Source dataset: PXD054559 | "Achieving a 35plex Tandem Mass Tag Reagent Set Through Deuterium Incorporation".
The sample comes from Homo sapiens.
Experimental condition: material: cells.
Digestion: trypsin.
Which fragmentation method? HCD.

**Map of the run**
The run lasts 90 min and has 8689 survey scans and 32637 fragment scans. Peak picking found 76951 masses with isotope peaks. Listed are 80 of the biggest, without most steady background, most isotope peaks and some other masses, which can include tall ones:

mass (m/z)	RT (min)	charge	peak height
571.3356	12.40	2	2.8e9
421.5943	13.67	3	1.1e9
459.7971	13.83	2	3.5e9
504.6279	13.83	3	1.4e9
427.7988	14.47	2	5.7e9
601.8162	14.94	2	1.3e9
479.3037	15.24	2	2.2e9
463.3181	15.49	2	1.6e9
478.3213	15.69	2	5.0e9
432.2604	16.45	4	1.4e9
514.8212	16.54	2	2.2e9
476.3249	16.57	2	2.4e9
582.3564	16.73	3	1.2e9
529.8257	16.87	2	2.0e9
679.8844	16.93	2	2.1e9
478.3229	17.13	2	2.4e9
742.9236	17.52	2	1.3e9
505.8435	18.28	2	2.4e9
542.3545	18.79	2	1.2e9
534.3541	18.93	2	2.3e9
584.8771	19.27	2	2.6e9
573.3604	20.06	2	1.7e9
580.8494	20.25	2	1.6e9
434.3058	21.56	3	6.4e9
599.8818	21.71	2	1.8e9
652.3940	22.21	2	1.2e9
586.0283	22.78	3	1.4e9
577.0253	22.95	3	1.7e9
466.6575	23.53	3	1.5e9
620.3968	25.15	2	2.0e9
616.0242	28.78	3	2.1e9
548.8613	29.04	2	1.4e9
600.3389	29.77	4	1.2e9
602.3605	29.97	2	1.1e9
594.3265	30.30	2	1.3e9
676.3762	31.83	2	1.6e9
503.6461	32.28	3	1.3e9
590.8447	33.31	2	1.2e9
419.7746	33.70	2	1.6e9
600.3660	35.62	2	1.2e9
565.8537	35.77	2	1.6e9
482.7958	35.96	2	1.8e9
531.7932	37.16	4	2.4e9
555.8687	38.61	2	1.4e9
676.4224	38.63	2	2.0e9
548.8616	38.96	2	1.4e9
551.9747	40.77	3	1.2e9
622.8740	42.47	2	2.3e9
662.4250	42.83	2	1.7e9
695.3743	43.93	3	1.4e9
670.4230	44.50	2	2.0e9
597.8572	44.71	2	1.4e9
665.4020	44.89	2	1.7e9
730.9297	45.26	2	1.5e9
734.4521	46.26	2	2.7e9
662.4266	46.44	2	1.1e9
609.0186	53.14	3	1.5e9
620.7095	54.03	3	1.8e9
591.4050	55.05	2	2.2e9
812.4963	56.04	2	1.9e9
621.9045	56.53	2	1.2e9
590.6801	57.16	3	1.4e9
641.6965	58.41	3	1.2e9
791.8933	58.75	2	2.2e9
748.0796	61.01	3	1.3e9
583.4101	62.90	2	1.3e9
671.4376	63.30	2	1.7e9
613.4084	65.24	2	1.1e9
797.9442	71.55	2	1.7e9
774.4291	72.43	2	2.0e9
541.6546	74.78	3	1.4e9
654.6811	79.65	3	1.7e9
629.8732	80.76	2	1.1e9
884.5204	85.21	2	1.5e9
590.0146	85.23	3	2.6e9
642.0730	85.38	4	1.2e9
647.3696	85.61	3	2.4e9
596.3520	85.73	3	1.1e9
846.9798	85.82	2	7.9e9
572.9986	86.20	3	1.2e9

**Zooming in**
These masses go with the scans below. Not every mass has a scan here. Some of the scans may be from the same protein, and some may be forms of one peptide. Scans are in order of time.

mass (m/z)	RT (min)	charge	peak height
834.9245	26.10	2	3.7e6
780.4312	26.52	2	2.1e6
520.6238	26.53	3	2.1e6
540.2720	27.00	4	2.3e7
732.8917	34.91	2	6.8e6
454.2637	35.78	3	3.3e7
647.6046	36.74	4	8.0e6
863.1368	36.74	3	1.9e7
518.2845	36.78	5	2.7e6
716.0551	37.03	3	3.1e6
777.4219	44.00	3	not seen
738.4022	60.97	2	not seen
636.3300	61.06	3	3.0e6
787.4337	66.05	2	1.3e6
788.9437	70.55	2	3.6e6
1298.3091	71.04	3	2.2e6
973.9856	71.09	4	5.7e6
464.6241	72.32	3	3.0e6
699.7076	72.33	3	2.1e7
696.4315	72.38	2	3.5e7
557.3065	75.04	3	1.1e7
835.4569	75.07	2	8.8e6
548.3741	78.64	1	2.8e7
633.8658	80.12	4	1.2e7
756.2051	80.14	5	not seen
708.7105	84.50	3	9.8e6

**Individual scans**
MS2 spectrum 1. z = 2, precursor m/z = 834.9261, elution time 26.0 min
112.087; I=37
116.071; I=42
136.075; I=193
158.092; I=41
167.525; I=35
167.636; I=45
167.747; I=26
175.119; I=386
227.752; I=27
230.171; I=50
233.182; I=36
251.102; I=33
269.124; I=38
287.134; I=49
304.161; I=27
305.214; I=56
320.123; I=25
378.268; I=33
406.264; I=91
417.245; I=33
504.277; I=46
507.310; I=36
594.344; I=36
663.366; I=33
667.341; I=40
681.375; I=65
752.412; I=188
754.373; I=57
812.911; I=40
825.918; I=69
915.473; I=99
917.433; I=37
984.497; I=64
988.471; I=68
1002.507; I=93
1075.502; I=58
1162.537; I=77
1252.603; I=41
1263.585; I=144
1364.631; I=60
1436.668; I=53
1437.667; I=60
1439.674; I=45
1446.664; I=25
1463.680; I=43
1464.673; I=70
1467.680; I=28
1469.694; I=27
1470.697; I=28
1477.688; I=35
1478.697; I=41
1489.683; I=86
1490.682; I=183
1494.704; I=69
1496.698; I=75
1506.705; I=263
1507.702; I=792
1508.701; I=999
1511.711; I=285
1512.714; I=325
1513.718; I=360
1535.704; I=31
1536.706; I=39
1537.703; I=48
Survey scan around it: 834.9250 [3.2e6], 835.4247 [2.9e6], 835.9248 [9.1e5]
Top candidate: (+304.21)-TTSSAYSYSLER, 0.99
Interpreted peaks:
112.087; I=37 "Imm-R-17"
116.071; I=42 "?"
136.075; I=193 "Imm-Y"
158.092; I=41 "y1-17"
167.525; I=35 "?"
167.636; I=45 "?"
167.747; I=26 "?"
175.119; I=386 "y1"
227.752; I=27 "?"
230.171; I=50 "?"
233.182; I=36 "?"
251.102; I=33 "?"
269.124; I=38 "?"
287.134; I=49 "y2-17"
304.161; I=27 "y2"
305.214; I=56 "intact tag"
320.123; I=25 "?"
378.268; I=33 "a1"
406.264; I=91 "b1"
417.245; I=33 "y3"
504.277; I=46 "y4"
507.310; I=36 "b2"
594.344; I=36 "b3"
663.366; I=33 "b4-18"
667.341; I=40 "y5"
681.375; I=65 "b4"
752.412; I=188 "b5"
754.373; I=57 "y6"
812.911; I=40 "?"
825.918; I=69 "prec-18^2"
915.473; I=99 "b6"
917.433; I=37 "y7"
984.497; I=64 "b7-18"
988.471; I=68 "y8"
1002.507; I=93 "b7"
1075.502; I=58 "y9"
1162.537; I=77 "y10"
1252.603; I=41 "b9"
1263.585; I=144 "y11"
1364.631; I=60 "?"
1436.668; I=53 "?"
1437.667; I=60 "?"
1439.674; I=45 "?"
1446.664; I=25 "?"
1463.680; I=43 "?"
1464.673; I=70 "?"
1467.680; I=28 "?"
1469.694; I=27 "?"
1470.697; I=28 "?"
1477.688; I=35 "?"
1478.697; I=41 "?"
1489.683; I=86 "?"
1490.682; I=183 "?"
1494.704; I=69 "?"
1496.698; I=75 "?"
1506.705; I=263 "?"
1507.702; I=792 "?"
1508.701; I=999 "?"
1511.711; I=285 "?"
1512.714; I=325 "?"
1513.718; I=360 "?"
1535.704; I=31 "?"
1536.706; I=39 "?"
1537.703; I=48 "?"

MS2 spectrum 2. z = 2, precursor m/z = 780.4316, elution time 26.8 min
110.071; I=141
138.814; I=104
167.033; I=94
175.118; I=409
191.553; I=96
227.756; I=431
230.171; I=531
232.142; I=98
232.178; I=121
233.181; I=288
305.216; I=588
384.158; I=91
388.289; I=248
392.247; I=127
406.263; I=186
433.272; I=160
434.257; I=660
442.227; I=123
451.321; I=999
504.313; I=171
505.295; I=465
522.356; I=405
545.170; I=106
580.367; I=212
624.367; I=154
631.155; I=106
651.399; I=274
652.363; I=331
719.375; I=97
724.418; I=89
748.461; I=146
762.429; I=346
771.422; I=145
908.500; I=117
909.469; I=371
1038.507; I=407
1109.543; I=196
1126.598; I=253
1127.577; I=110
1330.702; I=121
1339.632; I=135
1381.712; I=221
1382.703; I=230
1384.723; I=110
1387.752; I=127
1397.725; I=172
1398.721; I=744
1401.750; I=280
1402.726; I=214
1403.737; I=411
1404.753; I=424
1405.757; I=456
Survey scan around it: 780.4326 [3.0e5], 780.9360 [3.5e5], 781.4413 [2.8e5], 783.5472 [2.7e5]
Top candidate: (+304.21)-EAFEQEAK(+304.21), 0.95
Interpreted peaks:
110.071; I=141 "?"
138.814; I=104 "?"
167.033; I=94 "?"
175.118; I=409 "?"
191.553; I=96 "?"
227.756; I=431 "?"
230.171; I=531 "?"
232.142; I=98 "?"
232.178; I=121 "?"
233.181; I=288 "?"
305.216; I=588 "intact tag"
384.158; I=91 "?"
388.289; I=248 "?"
392.247; I=127 "?"
406.263; I=186 "a1"
433.272; I=160 "?"
434.257; I=660 "b1"
442.227; I=123 "?"
451.321; I=999 "y1"
504.313; I=171 "?"
505.295; I=465 "b2"
522.356; I=405 "y2"
545.170; I=106 "?"
580.367; I=212 "?"
624.367; I=154 "a3"
631.155; I=106 "?"
651.399; I=274 "y3"
652.363; I=331 "b3"
719.375; I=97 "?"
724.418; I=89 "?"
748.461; I=146 "?"
762.429; I=346 "y4-17"
771.422; I=145 "prec-18^2"
908.500; I=117 "y5"
909.469; I=371 "b5"
1038.507; I=407 "b6"
1109.543; I=196 "b7"
1126.598; I=253 "y7"
1127.577; I=110 "?"
1330.702; I=121 "?"
1339.632; I=135 "?"
1381.712; I=221 "?"
1382.703; I=230 "?"
1384.723; I=110 "?"
1387.752; I=127 "?"
1397.725; I=172 "?"
1398.721; I=744 "?"
1401.750; I=280 "?"
1402.726; I=214 "?"
1403.737; I=411 "?"
1404.753; I=424 "?"
1405.757; I=456 "?"

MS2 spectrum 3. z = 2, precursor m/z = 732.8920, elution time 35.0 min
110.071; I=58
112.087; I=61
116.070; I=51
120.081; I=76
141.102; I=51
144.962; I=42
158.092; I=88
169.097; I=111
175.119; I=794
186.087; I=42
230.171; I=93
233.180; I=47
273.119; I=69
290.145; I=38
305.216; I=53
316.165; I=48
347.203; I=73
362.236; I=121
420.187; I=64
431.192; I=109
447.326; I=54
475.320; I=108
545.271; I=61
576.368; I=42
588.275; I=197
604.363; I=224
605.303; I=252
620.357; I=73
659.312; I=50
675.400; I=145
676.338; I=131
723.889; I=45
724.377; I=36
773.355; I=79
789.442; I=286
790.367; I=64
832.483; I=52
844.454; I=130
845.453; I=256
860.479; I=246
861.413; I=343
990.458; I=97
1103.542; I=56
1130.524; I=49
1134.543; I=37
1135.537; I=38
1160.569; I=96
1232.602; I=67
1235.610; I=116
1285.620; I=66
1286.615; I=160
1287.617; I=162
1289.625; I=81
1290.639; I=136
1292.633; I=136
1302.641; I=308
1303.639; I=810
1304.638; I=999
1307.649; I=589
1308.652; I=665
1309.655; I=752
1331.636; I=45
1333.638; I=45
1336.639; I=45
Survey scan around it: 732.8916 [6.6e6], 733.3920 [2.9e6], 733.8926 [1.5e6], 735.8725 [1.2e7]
Top candidate: (+304.21)-GLEANAPAFDR, 0.99
Interpreted peaks:
110.071; I=58 "?"
112.087; I=61 "Imm-R-17"
116.070; I=51 "?"
120.081; I=76 "Imm-F"
141.102; I=51 "?"
144.962; I=42 "?"
158.092; I=88 "y1-17"
169.097; I=111 "?"
175.119; I=794 "y1"
186.087; I=42 "?"
230.171; I=93 "?"
233.180; I=47 "?"
273.119; I=69 "y2-17"
290.145; I=38 "y2"
305.216; I=53 "intact tag"
316.165; I=48 "int(PAF)"
347.203; I=73 "?"
362.236; I=121 "b1"
420.187; I=64 "y3-17"
431.192; I=109 "int(PAFD)"
447.326; I=54 "a2"
475.320; I=108 "b2"
545.271; I=61 "?"
576.368; I=42 "a3"
588.275; I=197 "y5-17"
604.363; I=224 "b3"
605.303; I=252 "y5"
620.357; I=73 "?"
659.312; I=50 "y6-17"
675.400; I=145 "b4"
676.338; I=131 "y6"
723.889; I=45 "prec-18^2"
724.377; I=36 "prec-17^2"
773.355; I=79 "y7-17"
789.442; I=286 "b5"
790.367; I=64 "?"
832.483; I=52 "a6"
844.454; I=130 "?"
845.453; I=256 "?"
860.479; I=246 "b6"
861.413; I=343 "y8"
990.458; I=97 "y9"
1103.542; I=56 "y10"
1130.524; I=49 "?"
1134.543; I=37 "?"
1135.537; I=38 "?"
1160.569; I=96 "?"
1232.602; I=67 "?"
1235.610; I=116 "?"
1285.620; I=66 "?"
1286.615; I=160 "?"
1287.617; I=162 "?"
1289.625; I=81 "?"
1290.639; I=136 "?"
1292.633; I=136 "?"
1302.641; I=308 "?"
1303.639; I=810 "?"
1304.638; I=999 "?"
1307.649; I=589 "?"
1308.652; I=665 "?"
1309.655; I=752 "?"
1331.636; I=45 "?"
1333.638; I=45 "?"
1336.639; I=45 "?"

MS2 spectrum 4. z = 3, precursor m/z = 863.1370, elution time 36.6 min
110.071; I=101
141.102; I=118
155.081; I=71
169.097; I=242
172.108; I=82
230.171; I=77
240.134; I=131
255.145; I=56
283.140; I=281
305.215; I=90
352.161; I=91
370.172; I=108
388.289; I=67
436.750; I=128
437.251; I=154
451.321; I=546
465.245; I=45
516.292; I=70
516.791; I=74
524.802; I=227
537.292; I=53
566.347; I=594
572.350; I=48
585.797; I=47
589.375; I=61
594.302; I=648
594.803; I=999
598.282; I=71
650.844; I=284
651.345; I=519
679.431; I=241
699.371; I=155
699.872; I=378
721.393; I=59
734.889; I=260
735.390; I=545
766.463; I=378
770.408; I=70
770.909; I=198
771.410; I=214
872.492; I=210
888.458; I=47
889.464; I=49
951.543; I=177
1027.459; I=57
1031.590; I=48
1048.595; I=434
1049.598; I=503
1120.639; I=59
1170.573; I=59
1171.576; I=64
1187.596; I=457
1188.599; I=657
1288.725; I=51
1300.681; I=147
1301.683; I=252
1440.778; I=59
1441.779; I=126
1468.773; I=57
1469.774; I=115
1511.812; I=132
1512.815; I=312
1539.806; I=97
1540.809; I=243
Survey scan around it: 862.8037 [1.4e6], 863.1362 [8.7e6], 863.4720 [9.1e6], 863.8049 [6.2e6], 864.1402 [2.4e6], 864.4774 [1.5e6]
Top candidate: (+304.21)-QRPADAEDLPAAPGQSIDK(+304.21), 0.99
Interpreted peaks:
110.071; I=101 "?"
141.102; I=118 "int(PA-28)"
155.081; I=71 "int(PG)"
169.097; I=242 "int(PA)"
172.108; I=82 "?"
230.171; I=77 "?"
240.134; I=131 "int(PAA)"
255.145; I=56 "?"
283.140; I=281 "int(PGQ)"
305.215; I=90 "intact tag"
352.161; I=91 "?"
370.172; I=108 "int(PGQS)"
388.289; I=67 "?"
436.750; I=128 "b5^2"
437.251; I=154 "?"
451.321; I=546 "y1"
465.245; I=45 "?"
516.292; I=70 "y7-17^2"
516.791; I=74 "y7-17^2+i"
524.802; I=227 "y7^2"
537.292; I=53 "?"
566.347; I=594 "y2"
572.350; I=48 "b2-17"
585.797; I=47 "?"
589.375; I=61 "b2"
594.302; I=648 "b8^2"
594.803; I=999 "?"
598.282; I=71 "int(PGQSID)"
650.844; I=284 "b9^2"
651.345; I=519 "?"
679.431; I=241 "y3"
699.371; I=155 "b10^2"
699.872; I=378 "?"
721.393; I=59 "?"
734.889; I=260 "b11^2"
735.390; I=545 "?"
766.463; I=378 "y4"
770.408; I=70 "b12^2"
770.909; I=198 "?"
771.410; I=214 "?"
872.492; I=210 "b5"
888.458; I=47 "?"
889.464; I=49 "?"
951.543; I=177 "y6"
1027.459; I=57 "?"
1031.590; I=48 "?"
1048.595; I=434 "y7"
1049.598; I=503 "y7+i"
1120.639; I=59 "?"
1170.573; I=59 "b8-17"
1171.576; I=64 "b8-17+i"
1187.596; I=457 "b8"
1188.599; I=657 "b8+i"
1288.725; I=51 "?"
1300.681; I=147 "b9"
1301.683; I=252 "?"
1440.778; I=59 "a11"
1441.779; I=126 "?"
1468.773; I=57 "b11"
1469.774; I=115 "?"
1511.812; I=132 "a12"
1512.815; I=312 "?"
1539.806; I=97 "b12"
1540.809; I=243 "?"

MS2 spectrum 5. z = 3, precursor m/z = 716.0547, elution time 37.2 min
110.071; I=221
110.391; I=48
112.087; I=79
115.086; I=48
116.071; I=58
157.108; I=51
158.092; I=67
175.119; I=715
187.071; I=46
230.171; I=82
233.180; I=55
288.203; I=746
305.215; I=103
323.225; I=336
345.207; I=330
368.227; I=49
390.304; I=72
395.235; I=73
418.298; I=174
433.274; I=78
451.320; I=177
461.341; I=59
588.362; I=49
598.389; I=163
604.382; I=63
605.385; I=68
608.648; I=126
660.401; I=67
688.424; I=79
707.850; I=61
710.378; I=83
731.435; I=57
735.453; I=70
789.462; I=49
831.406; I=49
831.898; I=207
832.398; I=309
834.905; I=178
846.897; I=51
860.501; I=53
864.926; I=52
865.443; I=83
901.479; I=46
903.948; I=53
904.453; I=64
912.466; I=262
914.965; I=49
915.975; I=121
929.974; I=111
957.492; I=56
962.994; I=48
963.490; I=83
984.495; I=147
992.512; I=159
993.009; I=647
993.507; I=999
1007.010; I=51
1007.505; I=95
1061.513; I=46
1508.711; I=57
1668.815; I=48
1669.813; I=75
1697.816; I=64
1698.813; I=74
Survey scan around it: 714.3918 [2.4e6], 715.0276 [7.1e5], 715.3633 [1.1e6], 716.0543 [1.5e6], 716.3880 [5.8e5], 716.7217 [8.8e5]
Top candidate: not identified

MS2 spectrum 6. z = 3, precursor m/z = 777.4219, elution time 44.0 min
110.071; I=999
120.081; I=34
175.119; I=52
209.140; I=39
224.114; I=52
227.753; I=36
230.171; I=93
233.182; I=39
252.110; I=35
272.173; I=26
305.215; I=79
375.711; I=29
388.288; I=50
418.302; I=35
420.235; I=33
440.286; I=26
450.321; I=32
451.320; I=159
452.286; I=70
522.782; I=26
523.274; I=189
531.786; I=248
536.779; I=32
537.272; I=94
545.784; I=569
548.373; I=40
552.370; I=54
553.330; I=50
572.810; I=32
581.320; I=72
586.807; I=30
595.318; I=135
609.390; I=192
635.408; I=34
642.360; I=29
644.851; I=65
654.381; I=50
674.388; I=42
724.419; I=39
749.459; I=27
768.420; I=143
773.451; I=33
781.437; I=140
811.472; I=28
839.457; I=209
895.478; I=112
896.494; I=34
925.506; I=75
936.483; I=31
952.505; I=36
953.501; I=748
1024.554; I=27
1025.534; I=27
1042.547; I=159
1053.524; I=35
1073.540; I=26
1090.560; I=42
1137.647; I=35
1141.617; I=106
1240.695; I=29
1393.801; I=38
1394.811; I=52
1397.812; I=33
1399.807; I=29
Top candidate: (+304.21)-FTTNANHVVFNGDGTK(+304.21), 0.99
Interpreted peaks:
110.071; I=999 "Imm-H"
120.081; I=34 "Imm-F"
175.119; I=52 "?"
209.140; I=39 "?"
224.114; I=52 "int(NH-28)"
227.753; I=36 "?"
230.171; I=93 "?"
233.182; I=39 "?"
252.110; I=35 "int(NH)"
272.173; I=26 "?"
305.215; I=79 "intact tag"
375.711; I=29 "?"
388.288; I=50 "?"
418.302; I=35 "?"
420.235; I=33 "?"
440.286; I=26 "?"
450.321; I=32 "?"
451.320; I=159 "y1"
452.286; I=70 "b1"
522.782; I=26 "?"
523.274; I=189 "?"
531.786; I=248 "?"
536.779; I=32 "b7-18^2"
537.272; I=94 "b7-17^2"
545.784; I=569 "b7^2"
548.373; I=40 "?"
552.370; I=54 "y2"
553.330; I=50 "b2"
572.810; I=32 "?"
581.320; I=72 "?"
586.807; I=30 "b8-17^2"
595.318; I=135 "b8^2"
609.390; I=192 "y3"
635.408; I=34 "?"
642.360; I=29 "?"
644.851; I=65 "b9^2"
654.381; I=50 "b3"
674.388; I=42 "?"
724.419; I=39 "y4"
749.459; I=27 "?"
768.420; I=143 "b4"
773.451; I=33 "?"
781.437; I=140 "y5"
811.472; I=28 "?"
839.457; I=209 "b5"
895.478; I=112 "y6"
896.494; I=34 "?"
925.506; I=75 "a6"
936.483; I=31 "b6-17"
952.505; I=36 "?"
953.501; I=748 "b6"
1024.554; I=27 "?"
1025.534; I=27 "?"
1042.547; I=159 "y7"
1053.524; I=35 "?"
1073.540; I=26 "b7-17"
1090.560; I=42 "b7"
1137.647; I=35 "?"
1141.617; I=106 "y8"
1240.695; I=29 "y9"
1393.801; I=38 "?"
1394.811; I=52 "?"
1397.812; I=33 "?"
1399.807; I=29 "?"

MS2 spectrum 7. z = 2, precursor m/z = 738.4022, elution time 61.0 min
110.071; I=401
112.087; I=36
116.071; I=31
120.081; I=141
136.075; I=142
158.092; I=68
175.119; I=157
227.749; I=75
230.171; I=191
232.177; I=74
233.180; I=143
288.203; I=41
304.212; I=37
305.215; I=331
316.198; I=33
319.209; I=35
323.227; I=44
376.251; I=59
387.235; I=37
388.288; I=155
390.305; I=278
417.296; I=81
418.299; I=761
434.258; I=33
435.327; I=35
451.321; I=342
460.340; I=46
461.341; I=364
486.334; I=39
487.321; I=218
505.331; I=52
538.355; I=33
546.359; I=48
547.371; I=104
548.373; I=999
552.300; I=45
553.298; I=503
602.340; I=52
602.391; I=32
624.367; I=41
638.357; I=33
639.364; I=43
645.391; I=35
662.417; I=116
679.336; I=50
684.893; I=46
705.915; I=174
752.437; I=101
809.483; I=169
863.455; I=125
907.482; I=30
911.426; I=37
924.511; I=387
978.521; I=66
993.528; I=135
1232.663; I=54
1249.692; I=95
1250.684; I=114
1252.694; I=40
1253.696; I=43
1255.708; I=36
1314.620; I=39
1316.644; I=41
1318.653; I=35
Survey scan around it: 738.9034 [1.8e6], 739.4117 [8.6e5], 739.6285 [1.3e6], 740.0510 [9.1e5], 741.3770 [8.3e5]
Top candidate: unidentified

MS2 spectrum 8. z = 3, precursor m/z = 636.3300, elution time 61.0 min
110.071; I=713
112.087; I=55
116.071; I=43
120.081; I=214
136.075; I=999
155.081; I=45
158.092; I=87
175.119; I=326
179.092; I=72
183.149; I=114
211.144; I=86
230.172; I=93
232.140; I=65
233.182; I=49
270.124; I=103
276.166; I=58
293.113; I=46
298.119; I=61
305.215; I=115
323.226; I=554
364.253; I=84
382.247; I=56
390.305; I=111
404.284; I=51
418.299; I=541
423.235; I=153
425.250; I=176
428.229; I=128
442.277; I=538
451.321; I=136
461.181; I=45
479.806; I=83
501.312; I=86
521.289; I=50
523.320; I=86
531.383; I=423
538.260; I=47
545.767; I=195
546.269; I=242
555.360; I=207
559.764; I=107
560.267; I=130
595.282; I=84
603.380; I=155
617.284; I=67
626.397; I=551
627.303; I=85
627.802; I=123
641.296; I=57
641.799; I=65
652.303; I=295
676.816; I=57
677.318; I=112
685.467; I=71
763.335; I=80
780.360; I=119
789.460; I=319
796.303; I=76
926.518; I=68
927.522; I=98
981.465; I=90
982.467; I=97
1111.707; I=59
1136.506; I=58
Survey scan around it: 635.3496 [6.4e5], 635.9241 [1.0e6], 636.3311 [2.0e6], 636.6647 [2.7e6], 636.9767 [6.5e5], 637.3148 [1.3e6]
Top candidate: (+304.21)-Q(-17.03)WYESHYALPLGR, 0.70
Interpreted peaks:
110.071; I=713 "Imm-H"
112.087; I=55 "Imm-R-17"
116.071; I=43 "?"
120.081; I=214 "?"
136.075; I=999 "Imm-Y"
155.081; I=45 "?"
158.092; I=87 "y1-17"
175.119; I=326 "y1"
179.092; I=72 "?"
183.149; I=114 "int(LP-28)"
211.144; I=86 "int(LP)"
230.172; I=93 "?"
232.140; I=65 "y2"
233.182; I=49 "?"
270.124; I=103 "?"
276.166; I=58 "?"
293.113; I=46 "int(YE)"
298.119; I=61 "?"
305.215; I=115 "intact tag"
323.226; I=554 "?"
364.253; I=84 "?"
382.247; I=56 "?"
390.305; I=111 "?"
404.284; I=51 "?"
418.299; I=541 "?"
423.235; I=153 "?"
425.250; I=176 "y4-17"
428.229; I=128 "?"
442.277; I=538 "y4"
451.321; I=136 "?"
461.181; I=45 "?"
479.806; I=83 "?"
501.312; I=86 "?"
521.289; I=50 "?"
523.320; I=86 "?"
531.383; I=423 "?"
538.260; I=47 "?"
545.767; I=195 "?"
546.269; I=242 "?"
555.360; I=207 "y5"
559.764; I=107 "b6^2"
560.267; I=130 "b6^2+i"
595.282; I=84 "?"
603.380; I=155 "?"
617.284; I=67 "?"
626.397; I=551 "y6"
627.303; I=85 "?"
627.802; I=123 "?"
641.296; I=57 "b7^2"
641.799; I=65 "b7^2+i"
652.303; I=295 "?"
676.816; I=57 "b8^2"
677.318; I=112 "?"
685.467; I=71 "?"
763.335; I=80 "?"
780.360; I=119 "?"
789.460; I=319 "y7"
796.303; I=76 "?"
926.518; I=68 "y8"
927.522; I=98 "?"
981.465; I=90 "b5"
982.467; I=97 "b5+i"
1111.707; I=59 "?"
1136.506; I=58 "?"

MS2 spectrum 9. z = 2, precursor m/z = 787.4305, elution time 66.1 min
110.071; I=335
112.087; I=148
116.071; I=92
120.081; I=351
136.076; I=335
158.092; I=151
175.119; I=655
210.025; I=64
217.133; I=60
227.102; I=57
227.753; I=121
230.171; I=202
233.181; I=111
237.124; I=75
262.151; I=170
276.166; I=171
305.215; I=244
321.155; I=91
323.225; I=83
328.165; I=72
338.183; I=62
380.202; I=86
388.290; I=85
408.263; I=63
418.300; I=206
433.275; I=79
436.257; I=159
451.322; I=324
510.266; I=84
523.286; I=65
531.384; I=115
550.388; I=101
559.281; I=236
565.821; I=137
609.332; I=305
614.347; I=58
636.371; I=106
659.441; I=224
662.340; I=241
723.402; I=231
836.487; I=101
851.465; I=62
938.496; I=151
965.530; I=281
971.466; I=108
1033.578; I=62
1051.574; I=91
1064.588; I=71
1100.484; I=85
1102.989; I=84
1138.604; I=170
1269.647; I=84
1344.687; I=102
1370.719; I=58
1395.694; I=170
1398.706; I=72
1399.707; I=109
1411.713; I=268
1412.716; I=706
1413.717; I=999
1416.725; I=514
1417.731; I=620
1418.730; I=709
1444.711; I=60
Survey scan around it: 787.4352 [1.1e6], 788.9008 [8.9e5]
Top candidate: (+304.21)-MSLSLEVATYR, 0.99
Interpreted peaks:
110.071; I=335 "?"
112.087; I=148 "Imm-R-17"
116.071; I=92 "?"
120.081; I=351 "?"
136.076; I=335 "Imm-Y"
158.092; I=151 "y1-17"
175.119; I=655 "y1"
210.025; I=64 "?"
217.133; I=60 "?"
227.102; I=57 "?"
227.753; I=121 "?"
230.171; I=202 "?"
233.181; I=111 "?"
237.124; I=75 "?"
262.151; I=170 "?"
276.166; I=171 "?"
305.215; I=244 "intact tag"
321.155; I=91 "y2-17"
323.225; I=83 "?"
328.165; I=72 "?"
338.183; I=62 "y2"
380.202; I=86 "?"
388.290; I=85 "?"
408.263; I=63 "a1"
418.300; I=206 "?"
433.275; I=79 "?"
436.257; I=159 "b1"
451.322; I=324 "?"
510.266; I=84 "y4"
523.286; I=65 "b2"
531.384; I=115 "?"
550.388; I=101 "?"
559.281; I=236 "?"
565.821; I=137 "?"
609.332; I=305 "y5"
614.347; I=58 "?"
636.371; I=106 "b3"
659.441; I=224 "?"
662.340; I=241 "?"
723.402; I=231 "b4"
836.487; I=101 "b5"
851.465; I=62 "y7"
938.496; I=151 "y8"
965.530; I=281 "b6"
971.466; I=108 "?"
1033.578; I=62 "y9-18"
1051.574; I=91 "y9"
1064.588; I=71 "b7"
1100.484; I=85 "?"
1102.989; I=84 "?"
1138.604; I=170 "y10"
1269.647; I=84 "?"
1344.687; I=102 "?"
1370.719; I=58 "?"
1395.694; I=170 "?"
1398.706; I=72 "?"
1399.707; I=109 "?"
1411.713; I=268 "?"
1412.716; I=706 "?"
1413.717; I=999 "?"
1416.725; I=514 "?"
1417.731; I=620 "?"
1418.730; I=709 "?"
1444.711; I=60 "?"

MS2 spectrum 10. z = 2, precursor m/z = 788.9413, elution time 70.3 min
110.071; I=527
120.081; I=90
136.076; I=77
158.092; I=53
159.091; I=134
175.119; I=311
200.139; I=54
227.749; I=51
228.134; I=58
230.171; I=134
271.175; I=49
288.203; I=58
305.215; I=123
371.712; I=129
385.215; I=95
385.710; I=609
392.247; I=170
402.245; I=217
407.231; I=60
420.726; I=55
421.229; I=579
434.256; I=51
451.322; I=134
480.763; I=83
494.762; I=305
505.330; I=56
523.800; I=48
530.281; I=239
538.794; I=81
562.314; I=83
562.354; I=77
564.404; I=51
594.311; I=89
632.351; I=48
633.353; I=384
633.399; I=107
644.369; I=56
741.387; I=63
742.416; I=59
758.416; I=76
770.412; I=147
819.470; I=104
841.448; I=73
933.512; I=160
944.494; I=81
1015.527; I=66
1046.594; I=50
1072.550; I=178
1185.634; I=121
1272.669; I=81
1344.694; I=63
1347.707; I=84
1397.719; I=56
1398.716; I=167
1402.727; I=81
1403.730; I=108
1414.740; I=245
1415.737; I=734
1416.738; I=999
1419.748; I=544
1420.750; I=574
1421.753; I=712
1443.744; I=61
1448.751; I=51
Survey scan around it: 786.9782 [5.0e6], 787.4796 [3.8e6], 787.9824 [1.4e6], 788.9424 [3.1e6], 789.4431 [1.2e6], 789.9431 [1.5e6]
Top candidate: (+304.21)-SLGAWNLENLR, 0.99
Interpreted peaks:
110.071; I=527 "?"
120.081; I=90 "?"
136.076; I=77 "?"
158.092; I=53 "y1-17"
159.091; I=134 "Imm-W"
175.119; I=311 "y1"
200.139; I=54 "?"
227.749; I=51 "?"
228.134; I=58 "?"
230.171; I=134 "?"
271.175; I=49 "y2-17"
288.203; I=58 "y2"
305.215; I=123 "intact tag"
371.712; I=129 "?"
385.215; I=95 "y3-17"
385.710; I=609 "?"
392.247; I=170 "b1"
402.245; I=217 "y3"
407.231; I=60 "?"
420.726; I=55 "?"
421.229; I=579 "?"
434.256; I=51 "?"
451.322; I=134 "?"
480.763; I=83 "?"
494.762; I=305 "?"
505.330; I=56 "b2"
523.800; I=48 "?"
530.281; I=239 "?"
538.794; I=81 "?"
562.314; I=83 "?"
562.354; I=77 "b3"
564.404; I=51 "?"
594.311; I=89 "?"
632.351; I=48 "?"
633.353; I=384 "?"
633.399; I=107 "?"
644.369; I=56 "y5"
741.387; I=63 "y6-17"
742.416; I=59 "?"
758.416; I=76 "y6"
770.412; I=147 "?"
819.470; I=104 "b5"
841.448; I=73 "?"
933.512; I=160 "b6"
944.494; I=81 "y7"
1015.527; I=66 "y8"
1046.594; I=50 "b7"
1072.550; I=178 "y9"
1185.634; I=121 "y10"
1272.669; I=81 "?"
1344.694; I=63 "?"
1347.707; I=84 "?"
1397.719; I=56 "?"
1398.716; I=167 "?"
1402.727; I=81 "?"
1403.730; I=108 "?"
1414.740; I=245 "?"
1415.737; I=734 "?"
1416.738; I=999 "?"
1419.748; I=544 "?"
1420.750; I=574 "?"
1421.753; I=712 "?"
1443.744; I=61 "?"
1448.751; I=51 "?"

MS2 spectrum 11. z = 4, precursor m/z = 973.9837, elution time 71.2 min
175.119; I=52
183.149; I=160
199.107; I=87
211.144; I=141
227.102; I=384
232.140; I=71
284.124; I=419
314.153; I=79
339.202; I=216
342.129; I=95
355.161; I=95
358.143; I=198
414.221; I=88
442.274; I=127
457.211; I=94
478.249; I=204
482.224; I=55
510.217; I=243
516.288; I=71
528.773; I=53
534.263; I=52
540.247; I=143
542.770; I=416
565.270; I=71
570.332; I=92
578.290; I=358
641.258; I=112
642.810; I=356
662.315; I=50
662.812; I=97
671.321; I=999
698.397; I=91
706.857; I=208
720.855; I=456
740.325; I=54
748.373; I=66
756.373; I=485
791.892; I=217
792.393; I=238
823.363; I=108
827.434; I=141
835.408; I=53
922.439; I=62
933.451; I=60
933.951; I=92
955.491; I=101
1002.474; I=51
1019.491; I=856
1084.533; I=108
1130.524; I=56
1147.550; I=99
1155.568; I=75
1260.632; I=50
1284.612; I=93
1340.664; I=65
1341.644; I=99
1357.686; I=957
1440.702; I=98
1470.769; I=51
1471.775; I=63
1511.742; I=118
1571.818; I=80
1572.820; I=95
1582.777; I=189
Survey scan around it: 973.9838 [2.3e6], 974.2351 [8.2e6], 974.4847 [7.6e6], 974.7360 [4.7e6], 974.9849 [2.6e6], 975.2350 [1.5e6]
Top candidate: (+304.21)-HQQEQEAEGVAAPADPEMVTLPLQPSSTMGQVGR, 0.99
Interpreted peaks:
175.119; I=52 "y1"
183.149; I=160 "int(LP-28)"
199.107; I=87 "int(PE-28)"
211.144; I=141 "int(LP)"
227.102; I=384 "int(PE)"
232.140; I=71 "y2"
284.124; I=419 "int(PAD)"
314.153; I=79 "?"
339.202; I=216 "int(PLQ)"
342.129; I=95 "int(DPE)"
355.161; I=95 "int(APAD)"
358.143; I=198 "int(PEM)"
414.221; I=88 "b4^2"
442.274; I=127 "b1"
457.211; I=94 "int(PEMV)"
478.249; I=204 "b5^2"
482.224; I=55 "?"
510.217; I=243 "int(PADPE)"
516.288; I=71 "y5"
528.773; I=53 "?"
534.263; I=52 "?"
540.247; I=143 "?"
542.770; I=416 "b6^2"
565.270; I=71 "y11-18^2"
570.332; I=92 "b2"
578.290; I=358 "b7^2"
641.258; I=112 "int(PADPEM)"
642.810; I=356 "b8^2"
662.315; I=50 "b9-18^2"
662.812; I=97 "b9-17^2"
671.321; I=999 "b9^2"
698.397; I=91 "?"
706.857; I=208 "?"
720.855; I=456 "b10^2"
740.325; I=54 "?"
748.373; I=66 "y7"
756.373; I=485 "b11^2"
791.892; I=217 "b12^2"
792.393; I=238 "b12^2+i"
823.363; I=108 "?"
827.434; I=141 "b4"
835.408; I=53 "y8"
922.439; I=62 "y9"
933.451; I=60 "b15^2"
933.951; I=92 "b15^2+i"
955.491; I=101 "b5"
1002.474; I=51 "y10-17"
1019.491; I=856 "y10"
1084.533; I=108 "b6"
1130.524; I=56 "y11-17"
1147.550; I=99 "y11"
1155.568; I=75 "b7"
1260.632; I=50 "y12"
1284.612; I=93 "b8"
1340.664; I=65 "y13-17"
1341.644; I=99 "b9"
1357.686; I=957 "y13"
1440.702; I=98 "b10"
1470.769; I=51 "y14"
1471.775; I=63 "y14+i"
1511.742; I=118 "b11"
1571.818; I=80 "y15"
1572.820; I=95 "y15+i"
1582.777; I=189 "b12"

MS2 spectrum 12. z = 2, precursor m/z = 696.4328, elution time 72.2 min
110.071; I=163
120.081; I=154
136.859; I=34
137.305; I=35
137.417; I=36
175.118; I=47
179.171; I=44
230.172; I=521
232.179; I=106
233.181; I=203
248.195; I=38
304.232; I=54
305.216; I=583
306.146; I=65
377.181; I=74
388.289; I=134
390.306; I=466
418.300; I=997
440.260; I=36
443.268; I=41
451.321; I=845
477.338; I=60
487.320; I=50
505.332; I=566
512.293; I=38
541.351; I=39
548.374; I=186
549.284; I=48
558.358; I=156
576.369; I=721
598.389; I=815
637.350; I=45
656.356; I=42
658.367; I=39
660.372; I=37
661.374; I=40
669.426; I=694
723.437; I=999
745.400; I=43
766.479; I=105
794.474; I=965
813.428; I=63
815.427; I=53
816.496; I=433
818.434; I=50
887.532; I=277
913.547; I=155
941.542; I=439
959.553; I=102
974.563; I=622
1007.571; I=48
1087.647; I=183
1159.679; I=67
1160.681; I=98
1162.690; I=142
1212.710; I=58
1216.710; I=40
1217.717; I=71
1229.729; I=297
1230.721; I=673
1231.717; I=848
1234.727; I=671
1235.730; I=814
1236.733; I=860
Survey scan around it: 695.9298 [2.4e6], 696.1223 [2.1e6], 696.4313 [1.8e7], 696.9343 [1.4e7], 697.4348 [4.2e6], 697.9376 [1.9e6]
Top candidate: (+304.21)-LSAFAFK(+304.21), 0.99
Interpreted peaks:
110.071; I=163 "?"
120.081; I=154 "Imm-F"
136.859; I=34 "?"
137.305; I=35 "?"
137.417; I=36 "?"
175.118; I=47 "?"
179.171; I=44 "?"
230.172; I=521 "?"
232.179; I=106 "?"
233.181; I=203 "?"
248.195; I=38 "?"
304.232; I=54 "?"
305.216; I=583 "intact tag"
306.146; I=65 "int(SAF)"
377.181; I=74 "int(SAFA)"
388.289; I=134 "?"
390.306; I=466 "a1"
418.300; I=997 "b1"
440.260; I=36 "?"
443.268; I=41 "?"
451.321; I=845 "y1"
477.338; I=60 "a2"
487.320; I=50 "b2-18"
505.332; I=566 "b2"
512.293; I=38 "?"
541.351; I=39 "?"
548.374; I=186 "a3"
549.284; I=48 "?"
558.358; I=156 "b3-18"
576.369; I=721 "b3"
598.389; I=815 "y2"
637.350; I=45 "?"
656.356; I=42 "?"
658.367; I=39 "?"
660.372; I=37 "?"
661.374; I=40 "?"
669.426; I=694 "y3"
723.437; I=999 "b4"
745.400; I=43 "?"
766.479; I=105 "a5"
794.474; I=965 "b5"
813.428; I=63 "?"
815.427; I=53 "?"
816.496; I=433 "y4"
818.434; I=50 "?"
887.532; I=277 "y5"
913.547; I=155 "a6"
941.542; I=439 "b6"
959.553; I=102 "?"
974.563; I=622 "y6"
1007.571; I=48 "?"
1087.647; I=183 "?"
1159.679; I=67 "?"
1160.681; I=98 "?"
1162.690; I=142 "?"
1212.710; I=58 "?"
1216.710; I=40 "?"
1217.717; I=71 "?"
1229.729; I=297 "?"
1230.721; I=673 "?"
1231.717; I=848 "?"
1234.727; I=671 "?"
1235.730; I=814 "?"
1236.733; I=860 "?"

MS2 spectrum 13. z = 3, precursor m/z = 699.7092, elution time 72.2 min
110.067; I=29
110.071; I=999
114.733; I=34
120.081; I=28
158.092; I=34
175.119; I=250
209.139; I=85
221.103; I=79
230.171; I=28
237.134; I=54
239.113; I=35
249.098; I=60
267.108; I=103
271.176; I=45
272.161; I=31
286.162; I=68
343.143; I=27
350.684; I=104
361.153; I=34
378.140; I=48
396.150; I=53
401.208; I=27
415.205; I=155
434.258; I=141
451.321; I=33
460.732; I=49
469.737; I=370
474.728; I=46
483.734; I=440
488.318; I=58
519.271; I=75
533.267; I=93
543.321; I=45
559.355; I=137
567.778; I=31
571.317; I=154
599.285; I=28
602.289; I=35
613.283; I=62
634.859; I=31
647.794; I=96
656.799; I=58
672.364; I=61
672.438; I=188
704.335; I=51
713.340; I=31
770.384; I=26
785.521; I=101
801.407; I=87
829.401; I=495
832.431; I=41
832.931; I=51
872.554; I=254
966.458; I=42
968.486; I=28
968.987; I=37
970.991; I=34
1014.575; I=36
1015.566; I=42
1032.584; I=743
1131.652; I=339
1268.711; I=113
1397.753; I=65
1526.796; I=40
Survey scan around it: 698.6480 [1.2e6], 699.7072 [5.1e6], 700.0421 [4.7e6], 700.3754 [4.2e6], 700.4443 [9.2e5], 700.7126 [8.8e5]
Top candidate: (+304.21)-EHEEHVC(+57.02)SILASLLR, 0.99
Interpreted peaks:
110.067; I=29 "?"
110.071; I=999 "Imm-H"
114.733; I=34 "?"
120.081; I=28 "?"
158.092; I=34 "y1-17"
175.119; I=250 "y1"
209.139; I=85 "int(HV-28)"
221.103; I=79 "?"
230.171; I=28 "?"
237.134; I=54 "int(HV)"
239.113; I=35 "int(HE-28)"
249.098; I=60 "int(HE-18)"
267.108; I=103 "int(HE)"
271.176; I=45 "y2-17"
272.161; I=31 "int(LAS)"
286.162; I=68 "b2^2"
343.143; I=27 "int(C(+57.02)SI-18)"
350.684; I=104 "b3^2"
361.153; I=34 "int(C(+57.02)SI)"
378.140; I=48 "int(HEE-18)"
396.150; I=53 "int(HEE)"
401.208; I=27 "?"
415.205; I=155 "b4^2"
434.258; I=141 "b1"
451.321; I=33 "?"
460.732; I=49 "?"
469.737; I=370 "?"
474.728; I=46 "b5-18^2"
483.734; I=440 "b5^2"
488.318; I=58 "y4"
519.271; I=75 "?"
533.267; I=93 "b6^2"
543.321; I=45 "a2"
559.355; I=137 "y5"
567.778; I=31 "?"
571.317; I=154 "b2"
599.285; I=28 "?"
602.289; I=35 "?"
613.283; I=62 "b7^2"
634.859; I=31 "y11^2"
647.794; I=96 "b8-18^2"
656.799; I=58 "b8^2"
672.364; I=61 "a3"
672.438; I=188 "y6"
704.335; I=51 "b9-18^2"
713.340; I=31 "b9^2"
770.384; I=26 "?"
785.521; I=101 "y7"
801.407; I=87 "a4"
829.401; I=495 "b4"
832.431; I=41 "y14^2"
832.931; I=51 "y14^2+i"
872.554; I=254 "y8"
966.458; I=42 "b5"
968.486; I=28 "?"
968.987; I=37 "?"
970.991; I=34 "?"
1014.575; I=36 "y9-18"
1015.566; I=42 "y9-17"
1032.584; I=743 "y9"
1131.652; I=339 "y10"
1268.711; I=113 "y11"
1397.753; I=65 "y12"
1526.796; I=40 "y13"

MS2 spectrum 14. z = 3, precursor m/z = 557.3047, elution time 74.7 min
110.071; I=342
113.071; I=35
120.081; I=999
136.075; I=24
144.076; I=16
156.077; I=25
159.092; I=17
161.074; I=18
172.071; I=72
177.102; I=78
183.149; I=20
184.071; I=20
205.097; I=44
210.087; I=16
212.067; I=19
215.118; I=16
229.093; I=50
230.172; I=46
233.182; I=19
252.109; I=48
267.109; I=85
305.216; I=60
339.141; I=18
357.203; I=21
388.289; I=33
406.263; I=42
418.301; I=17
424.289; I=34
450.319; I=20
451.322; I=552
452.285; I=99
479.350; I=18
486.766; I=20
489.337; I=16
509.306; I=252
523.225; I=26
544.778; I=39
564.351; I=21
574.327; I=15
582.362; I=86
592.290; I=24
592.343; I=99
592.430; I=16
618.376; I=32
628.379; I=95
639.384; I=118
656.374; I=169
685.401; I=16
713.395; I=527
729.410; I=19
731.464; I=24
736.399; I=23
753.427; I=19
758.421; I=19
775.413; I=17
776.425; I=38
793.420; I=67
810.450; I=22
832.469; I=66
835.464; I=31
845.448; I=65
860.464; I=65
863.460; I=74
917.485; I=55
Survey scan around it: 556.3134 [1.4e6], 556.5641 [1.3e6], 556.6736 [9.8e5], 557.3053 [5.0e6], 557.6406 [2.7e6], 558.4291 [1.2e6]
Top candidate: (+304.21)-FGFGFGNGMK(+304.21), 0.99
Interpreted peaks:
110.071; I=342 "?"
113.071; I=35 "?"
120.081; I=999 "Imm-F"
136.075; I=24 "?"
144.076; I=16 "int(GN-28)"
156.077; I=25 "?"
159.092; I=17 "?"
161.074; I=18 "?"
172.071; I=72 "int(GN)"
177.102; I=78 "int(GF-28)"
183.149; I=20 "?"
184.071; I=20 "?"
205.097; I=44 "int(GF)"
210.087; I=16 "?"
212.067; I=19 "?"
215.118; I=16 "?"
229.093; I=50 "int(GNG)"
230.172; I=46 "?"
233.182; I=19 "?"
252.109; I=48 "?"
267.109; I=85 "?"
305.216; I=60 "intact tag"
339.141; I=18 "?"
357.203; I=21 "?"
388.289; I=33 "?"
406.263; I=42 "?"
418.301; I=17 "?"
424.289; I=34 "a1"
450.319; I=20 "?"
451.322; I=552 "y1"
452.285; I=99 "b1"
479.350; I=18 "?"
486.766; I=20 "?"
489.337; I=16 "?"
509.306; I=252 "b2"
523.225; I=26 "?"
544.778; I=39 "?"
564.351; I=21 "y2-18"
574.327; I=15 "?"
582.362; I=86 "y2"
592.290; I=24 "?"
592.343; I=99 "?"
592.430; I=16 "?"
618.376; I=32 "?"
628.379; I=95 "a3"
639.384; I=118 "y3"
656.374; I=169 "b3"
685.401; I=16 "a4"
713.395; I=527 "b4"
729.410; I=19 "?"
731.464; I=24 "?"
736.399; I=23 "y4-17"
753.427; I=19 "y4"
758.421; I=19 "?"
775.413; I=17 "?"
776.425; I=38 "?"
793.420; I=67 "y5-17"
810.450; I=22 "y5"
832.469; I=66 "a5"
835.464; I=31 "?"
845.448; I=65 "?"
860.464; I=65 "b5"
863.460; I=74 "?"
917.485; I=55 "b6"

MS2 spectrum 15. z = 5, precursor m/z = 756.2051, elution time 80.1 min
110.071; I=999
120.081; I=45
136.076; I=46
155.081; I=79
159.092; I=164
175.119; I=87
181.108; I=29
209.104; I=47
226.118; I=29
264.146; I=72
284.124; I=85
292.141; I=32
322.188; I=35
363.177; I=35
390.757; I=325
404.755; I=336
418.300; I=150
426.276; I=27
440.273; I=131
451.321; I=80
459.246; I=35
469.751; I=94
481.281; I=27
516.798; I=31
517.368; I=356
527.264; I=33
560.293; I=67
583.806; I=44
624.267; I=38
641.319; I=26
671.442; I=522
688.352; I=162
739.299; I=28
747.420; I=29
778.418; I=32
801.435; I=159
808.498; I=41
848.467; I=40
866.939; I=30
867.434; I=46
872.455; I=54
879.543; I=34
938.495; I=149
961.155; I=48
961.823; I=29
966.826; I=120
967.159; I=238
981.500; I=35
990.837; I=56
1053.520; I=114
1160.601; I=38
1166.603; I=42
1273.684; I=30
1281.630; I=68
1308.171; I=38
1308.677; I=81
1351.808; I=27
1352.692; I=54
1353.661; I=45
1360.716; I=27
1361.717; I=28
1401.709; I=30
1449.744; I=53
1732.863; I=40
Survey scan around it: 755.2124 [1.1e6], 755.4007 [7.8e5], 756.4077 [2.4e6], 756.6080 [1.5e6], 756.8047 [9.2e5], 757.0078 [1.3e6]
Top candidate: (+304.21)-LVPGHAPGEPQLRPVGELSWADIDHLQTHFR, 0.99
Interpreted peaks:
110.071; I=999 "Imm-H"
120.081; I=45 "Imm-F"
136.076; I=46 "?"
155.081; I=79 "int(PG)"
159.092; I=164 "Imm-W"
175.119; I=87 "y1"
181.108; I=29 "int(HA-28)"
209.104; I=47 "int(HA)"
226.118; I=29 "int(PQ)"
264.146; I=72 "?"
284.124; I=85 "int(PGE)"
292.141; I=32 "int(PGH)"
322.188; I=35 "y2"
363.177; I=35 "int(PGHA)"
390.757; I=325 "?"
404.755; I=336 "b5^2"
418.300; I=150 "b1"
426.276; I=27 "?"
440.273; I=131 "b6^2"
451.321; I=80 "?"
459.246; I=35 "y3"
469.751; I=94 "y7^2"
481.281; I=27 "?"
516.798; I=31 "?"
517.368; I=356 "b2"
527.264; I=33 "y8^2"
560.293; I=67 "y4"
583.806; I=44 "y9^2"
624.267; I=38 "?"
641.319; I=26 "y10^2"
671.442; I=522 "b4"
688.352; I=162 "y5"
739.299; I=28 "?"
747.420; I=29 "?"
778.418; I=32 "?"
801.435; I=159 "y6"
808.498; I=41 "b5"
848.467; I=40 "?"
866.939; I=30 "?"
867.434; I=46 "?"
872.455; I=54 "y22^3"
879.543; I=34 "b6"
938.495; I=149 "y7"
961.155; I=48 "?"
961.823; I=29 "?"
966.826; I=120 "y25^3"
967.159; I=238 "y25^3+i"
981.500; I=35 "?"
990.837; I=56 "?"
1053.520; I=114 "y8"
1160.601; I=38 "?"
1166.603; I=42 "y9"
1273.684; I=30 "?"
1281.630; I=68 "y10"
1308.171; I=38 "y22^2"
1308.677; I=81 "y22^2+i"
1351.808; I=27 "?"
1352.692; I=54 "?"
1353.661; I=45 "?"
1360.716; I=27 "?"
1361.717; I=28 "?"
1401.709; I=30 "?"
1449.744; I=53 "y25^2"
1732.863; I=40 "?"

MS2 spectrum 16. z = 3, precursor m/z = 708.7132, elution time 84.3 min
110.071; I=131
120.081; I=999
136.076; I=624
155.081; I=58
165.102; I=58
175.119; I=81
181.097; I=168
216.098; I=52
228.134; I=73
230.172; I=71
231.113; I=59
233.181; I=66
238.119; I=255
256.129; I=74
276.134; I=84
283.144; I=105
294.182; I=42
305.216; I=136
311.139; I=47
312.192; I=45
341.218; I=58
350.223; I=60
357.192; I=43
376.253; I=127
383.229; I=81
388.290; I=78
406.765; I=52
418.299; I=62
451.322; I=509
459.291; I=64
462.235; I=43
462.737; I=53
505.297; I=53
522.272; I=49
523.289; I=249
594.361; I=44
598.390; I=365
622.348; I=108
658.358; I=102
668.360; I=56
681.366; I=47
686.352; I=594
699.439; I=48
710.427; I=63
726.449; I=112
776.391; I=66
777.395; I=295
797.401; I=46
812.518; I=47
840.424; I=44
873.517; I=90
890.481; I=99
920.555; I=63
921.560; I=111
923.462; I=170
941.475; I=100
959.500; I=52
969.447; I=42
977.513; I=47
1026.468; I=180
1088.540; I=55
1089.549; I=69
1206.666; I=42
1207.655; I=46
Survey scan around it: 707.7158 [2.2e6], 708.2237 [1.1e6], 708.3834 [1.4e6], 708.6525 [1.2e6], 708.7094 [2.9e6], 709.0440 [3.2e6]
Top candidate: (+304.21)-AM(+15.99)YPGTFYFQFK(+304.21), 0.90
Interpreted peaks:
110.071; I=131 "?"
120.081; I=999 "Imm-F"
136.076; I=624 "Imm-Y"
155.081; I=58 "int(PG)"
165.102; I=58 "?"
175.119; I=81 "?"
181.097; I=168 "?"
216.098; I=52 "?"
228.134; I=73 "?"
230.172; I=71 "?"
231.113; I=59 "?"
233.181; I=66 "?"
238.119; I=255 "int(PGT-18)"
256.129; I=74 "int(PGT)"
276.134; I=84 "int(FQ)"
283.144; I=105 "int(FY-28)"
294.182; I=42 "?"
305.216; I=136 "intact tag"
311.139; I=47 "int(FY)"
312.192; I=45 "?"
341.218; I=58 "?"
350.223; I=60 "?"
357.192; I=43 "?"
376.253; I=127 "b1"
383.229; I=81 "?"
388.290; I=78 "?"
406.765; I=52 "?"
418.299; I=62 "?"
451.322; I=509 "y1"
459.291; I=64 "b2-64"
462.235; I=43 "?"
462.737; I=53 "?"
505.297; I=53 "?"
522.272; I=49 "?"
523.289; I=249 "b2"
594.361; I=44 "?"
598.390; I=365 "y2"
622.348; I=108 "?"
658.358; I=102 "a3"
668.360; I=56 "?"
681.366; I=47 "?"
686.352; I=594 "b3"
699.439; I=48 "?"
710.427; I=63 "?"
726.449; I=112 "y3"
776.391; I=66 "?"
777.395; I=295 "?"
797.401; I=46 "?"
812.518; I=47 "?"
840.424; I=44 "b5"
873.517; I=90 "y4"
890.481; I=99 "?"
920.555; I=63 "?"
921.560; I=111 "?"
923.462; I=170 "b6-18"
941.475; I=100 "b6"
959.500; I=52 "?"
969.447; I=42 "?"
977.513; I=47 "?"
1026.468; I=180 "?"
1088.540; I=55 "b7"
1089.549; I=69 "b7+i"
1206.666; I=42 "?"
1207.655; I=46 "?"

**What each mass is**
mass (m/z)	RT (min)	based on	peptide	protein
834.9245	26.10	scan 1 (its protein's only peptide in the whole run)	(+304.21)-TTSSAYSYSLER	PDPR (rests on one peptide)
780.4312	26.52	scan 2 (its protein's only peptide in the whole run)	(+304.21)-EAFEQEAK(+304.21)	CHIA (rests on one peptide)
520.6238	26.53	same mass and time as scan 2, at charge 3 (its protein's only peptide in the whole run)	(+304.21)-EAFEQEAK(+304.21)	CHIA (rests on one peptide)
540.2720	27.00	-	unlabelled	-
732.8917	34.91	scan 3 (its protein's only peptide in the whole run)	(+304.21)-GLEANAPAFDR	SYNJ2 (rests on one peptide)
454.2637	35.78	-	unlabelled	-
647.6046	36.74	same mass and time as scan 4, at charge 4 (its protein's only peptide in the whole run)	(+304.21)-QRPADAEDLPAAPGQSIDK(+304.21)	METTL13 (rests on one peptide)
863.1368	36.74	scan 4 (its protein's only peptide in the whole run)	(+304.21)-QRPADAEDLPAAPGQSIDK(+304.21)	METTL13 (rests on one peptide)
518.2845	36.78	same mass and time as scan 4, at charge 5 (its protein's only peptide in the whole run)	(+304.21)-QRPADAEDLPAAPGQSIDK(+304.21)	METTL13 (rests on one peptide)
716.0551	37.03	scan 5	unlabelled	-
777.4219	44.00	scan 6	(+304.21)-FTTNANHVVFNGDGTK(+304.21)	WDHD1
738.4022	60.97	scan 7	unlabelled	-
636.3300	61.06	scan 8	(+304.21)-Q(-17.03)WYESHYALPLGR (uncertain)	RPS8, if the peptide is right
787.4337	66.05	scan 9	(+304.21)-MSLSLEVATYR	NES
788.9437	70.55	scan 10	(+304.21)-SLGAWNLENLR	NES
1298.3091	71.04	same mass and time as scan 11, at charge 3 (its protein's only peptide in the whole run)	(+304.21)-HQQEQEAEGVAAPADPEMVTLPLQPSSTMGQVGR	BAK1 (rests on one peptide)
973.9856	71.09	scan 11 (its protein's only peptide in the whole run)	(+304.21)-HQQEQEAEGVAAPADPEMVTLPLQPSSTMGQVGR	BAK1 (rests on one peptide)
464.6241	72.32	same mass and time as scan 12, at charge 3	(+304.21)-LSAFAFK(+304.21)	WDHD1
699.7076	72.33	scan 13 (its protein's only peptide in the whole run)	(+304.21)-EHEEHVC(+57.02)SILASLLR	CTNNBL1 (rests on one peptide)
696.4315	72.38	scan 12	(+304.21)-LSAFAFK(+304.21)	WDHD1
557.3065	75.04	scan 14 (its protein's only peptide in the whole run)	(+304.21)-FGFGFGNGMK(+304.21)	AKAP8L (rests on one peptide)
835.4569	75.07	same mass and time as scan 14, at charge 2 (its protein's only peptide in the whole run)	(+304.21)-FGFGFGNGMK(+304.21)	AKAP8L (rests on one peptide)
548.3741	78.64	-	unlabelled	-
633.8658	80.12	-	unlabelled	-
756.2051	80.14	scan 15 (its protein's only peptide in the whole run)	(+304.21)-LVPGHAPGEPQLRPVGELSWADIDHLQTHFR	HYAL2 (rests on one peptide)
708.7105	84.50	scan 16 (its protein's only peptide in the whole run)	(+304.21)-AM(+15.99)YPGTFYFQFK(+304.21)	APOBEC3C (rests on one peptide)

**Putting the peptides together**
- Scans 6 and 12: 2 peptides of WD repeat and HMG-box DNA-binding protein 1 (WDHD1, O75717). These scans cover residues 93-108 and 1121-1127 of its 1129 residues.
- Scans 9 and 10: 2 peptides of Nestin (NES, P48681). These scans cover residues 293-303 and 894-904 of its 1621 residues.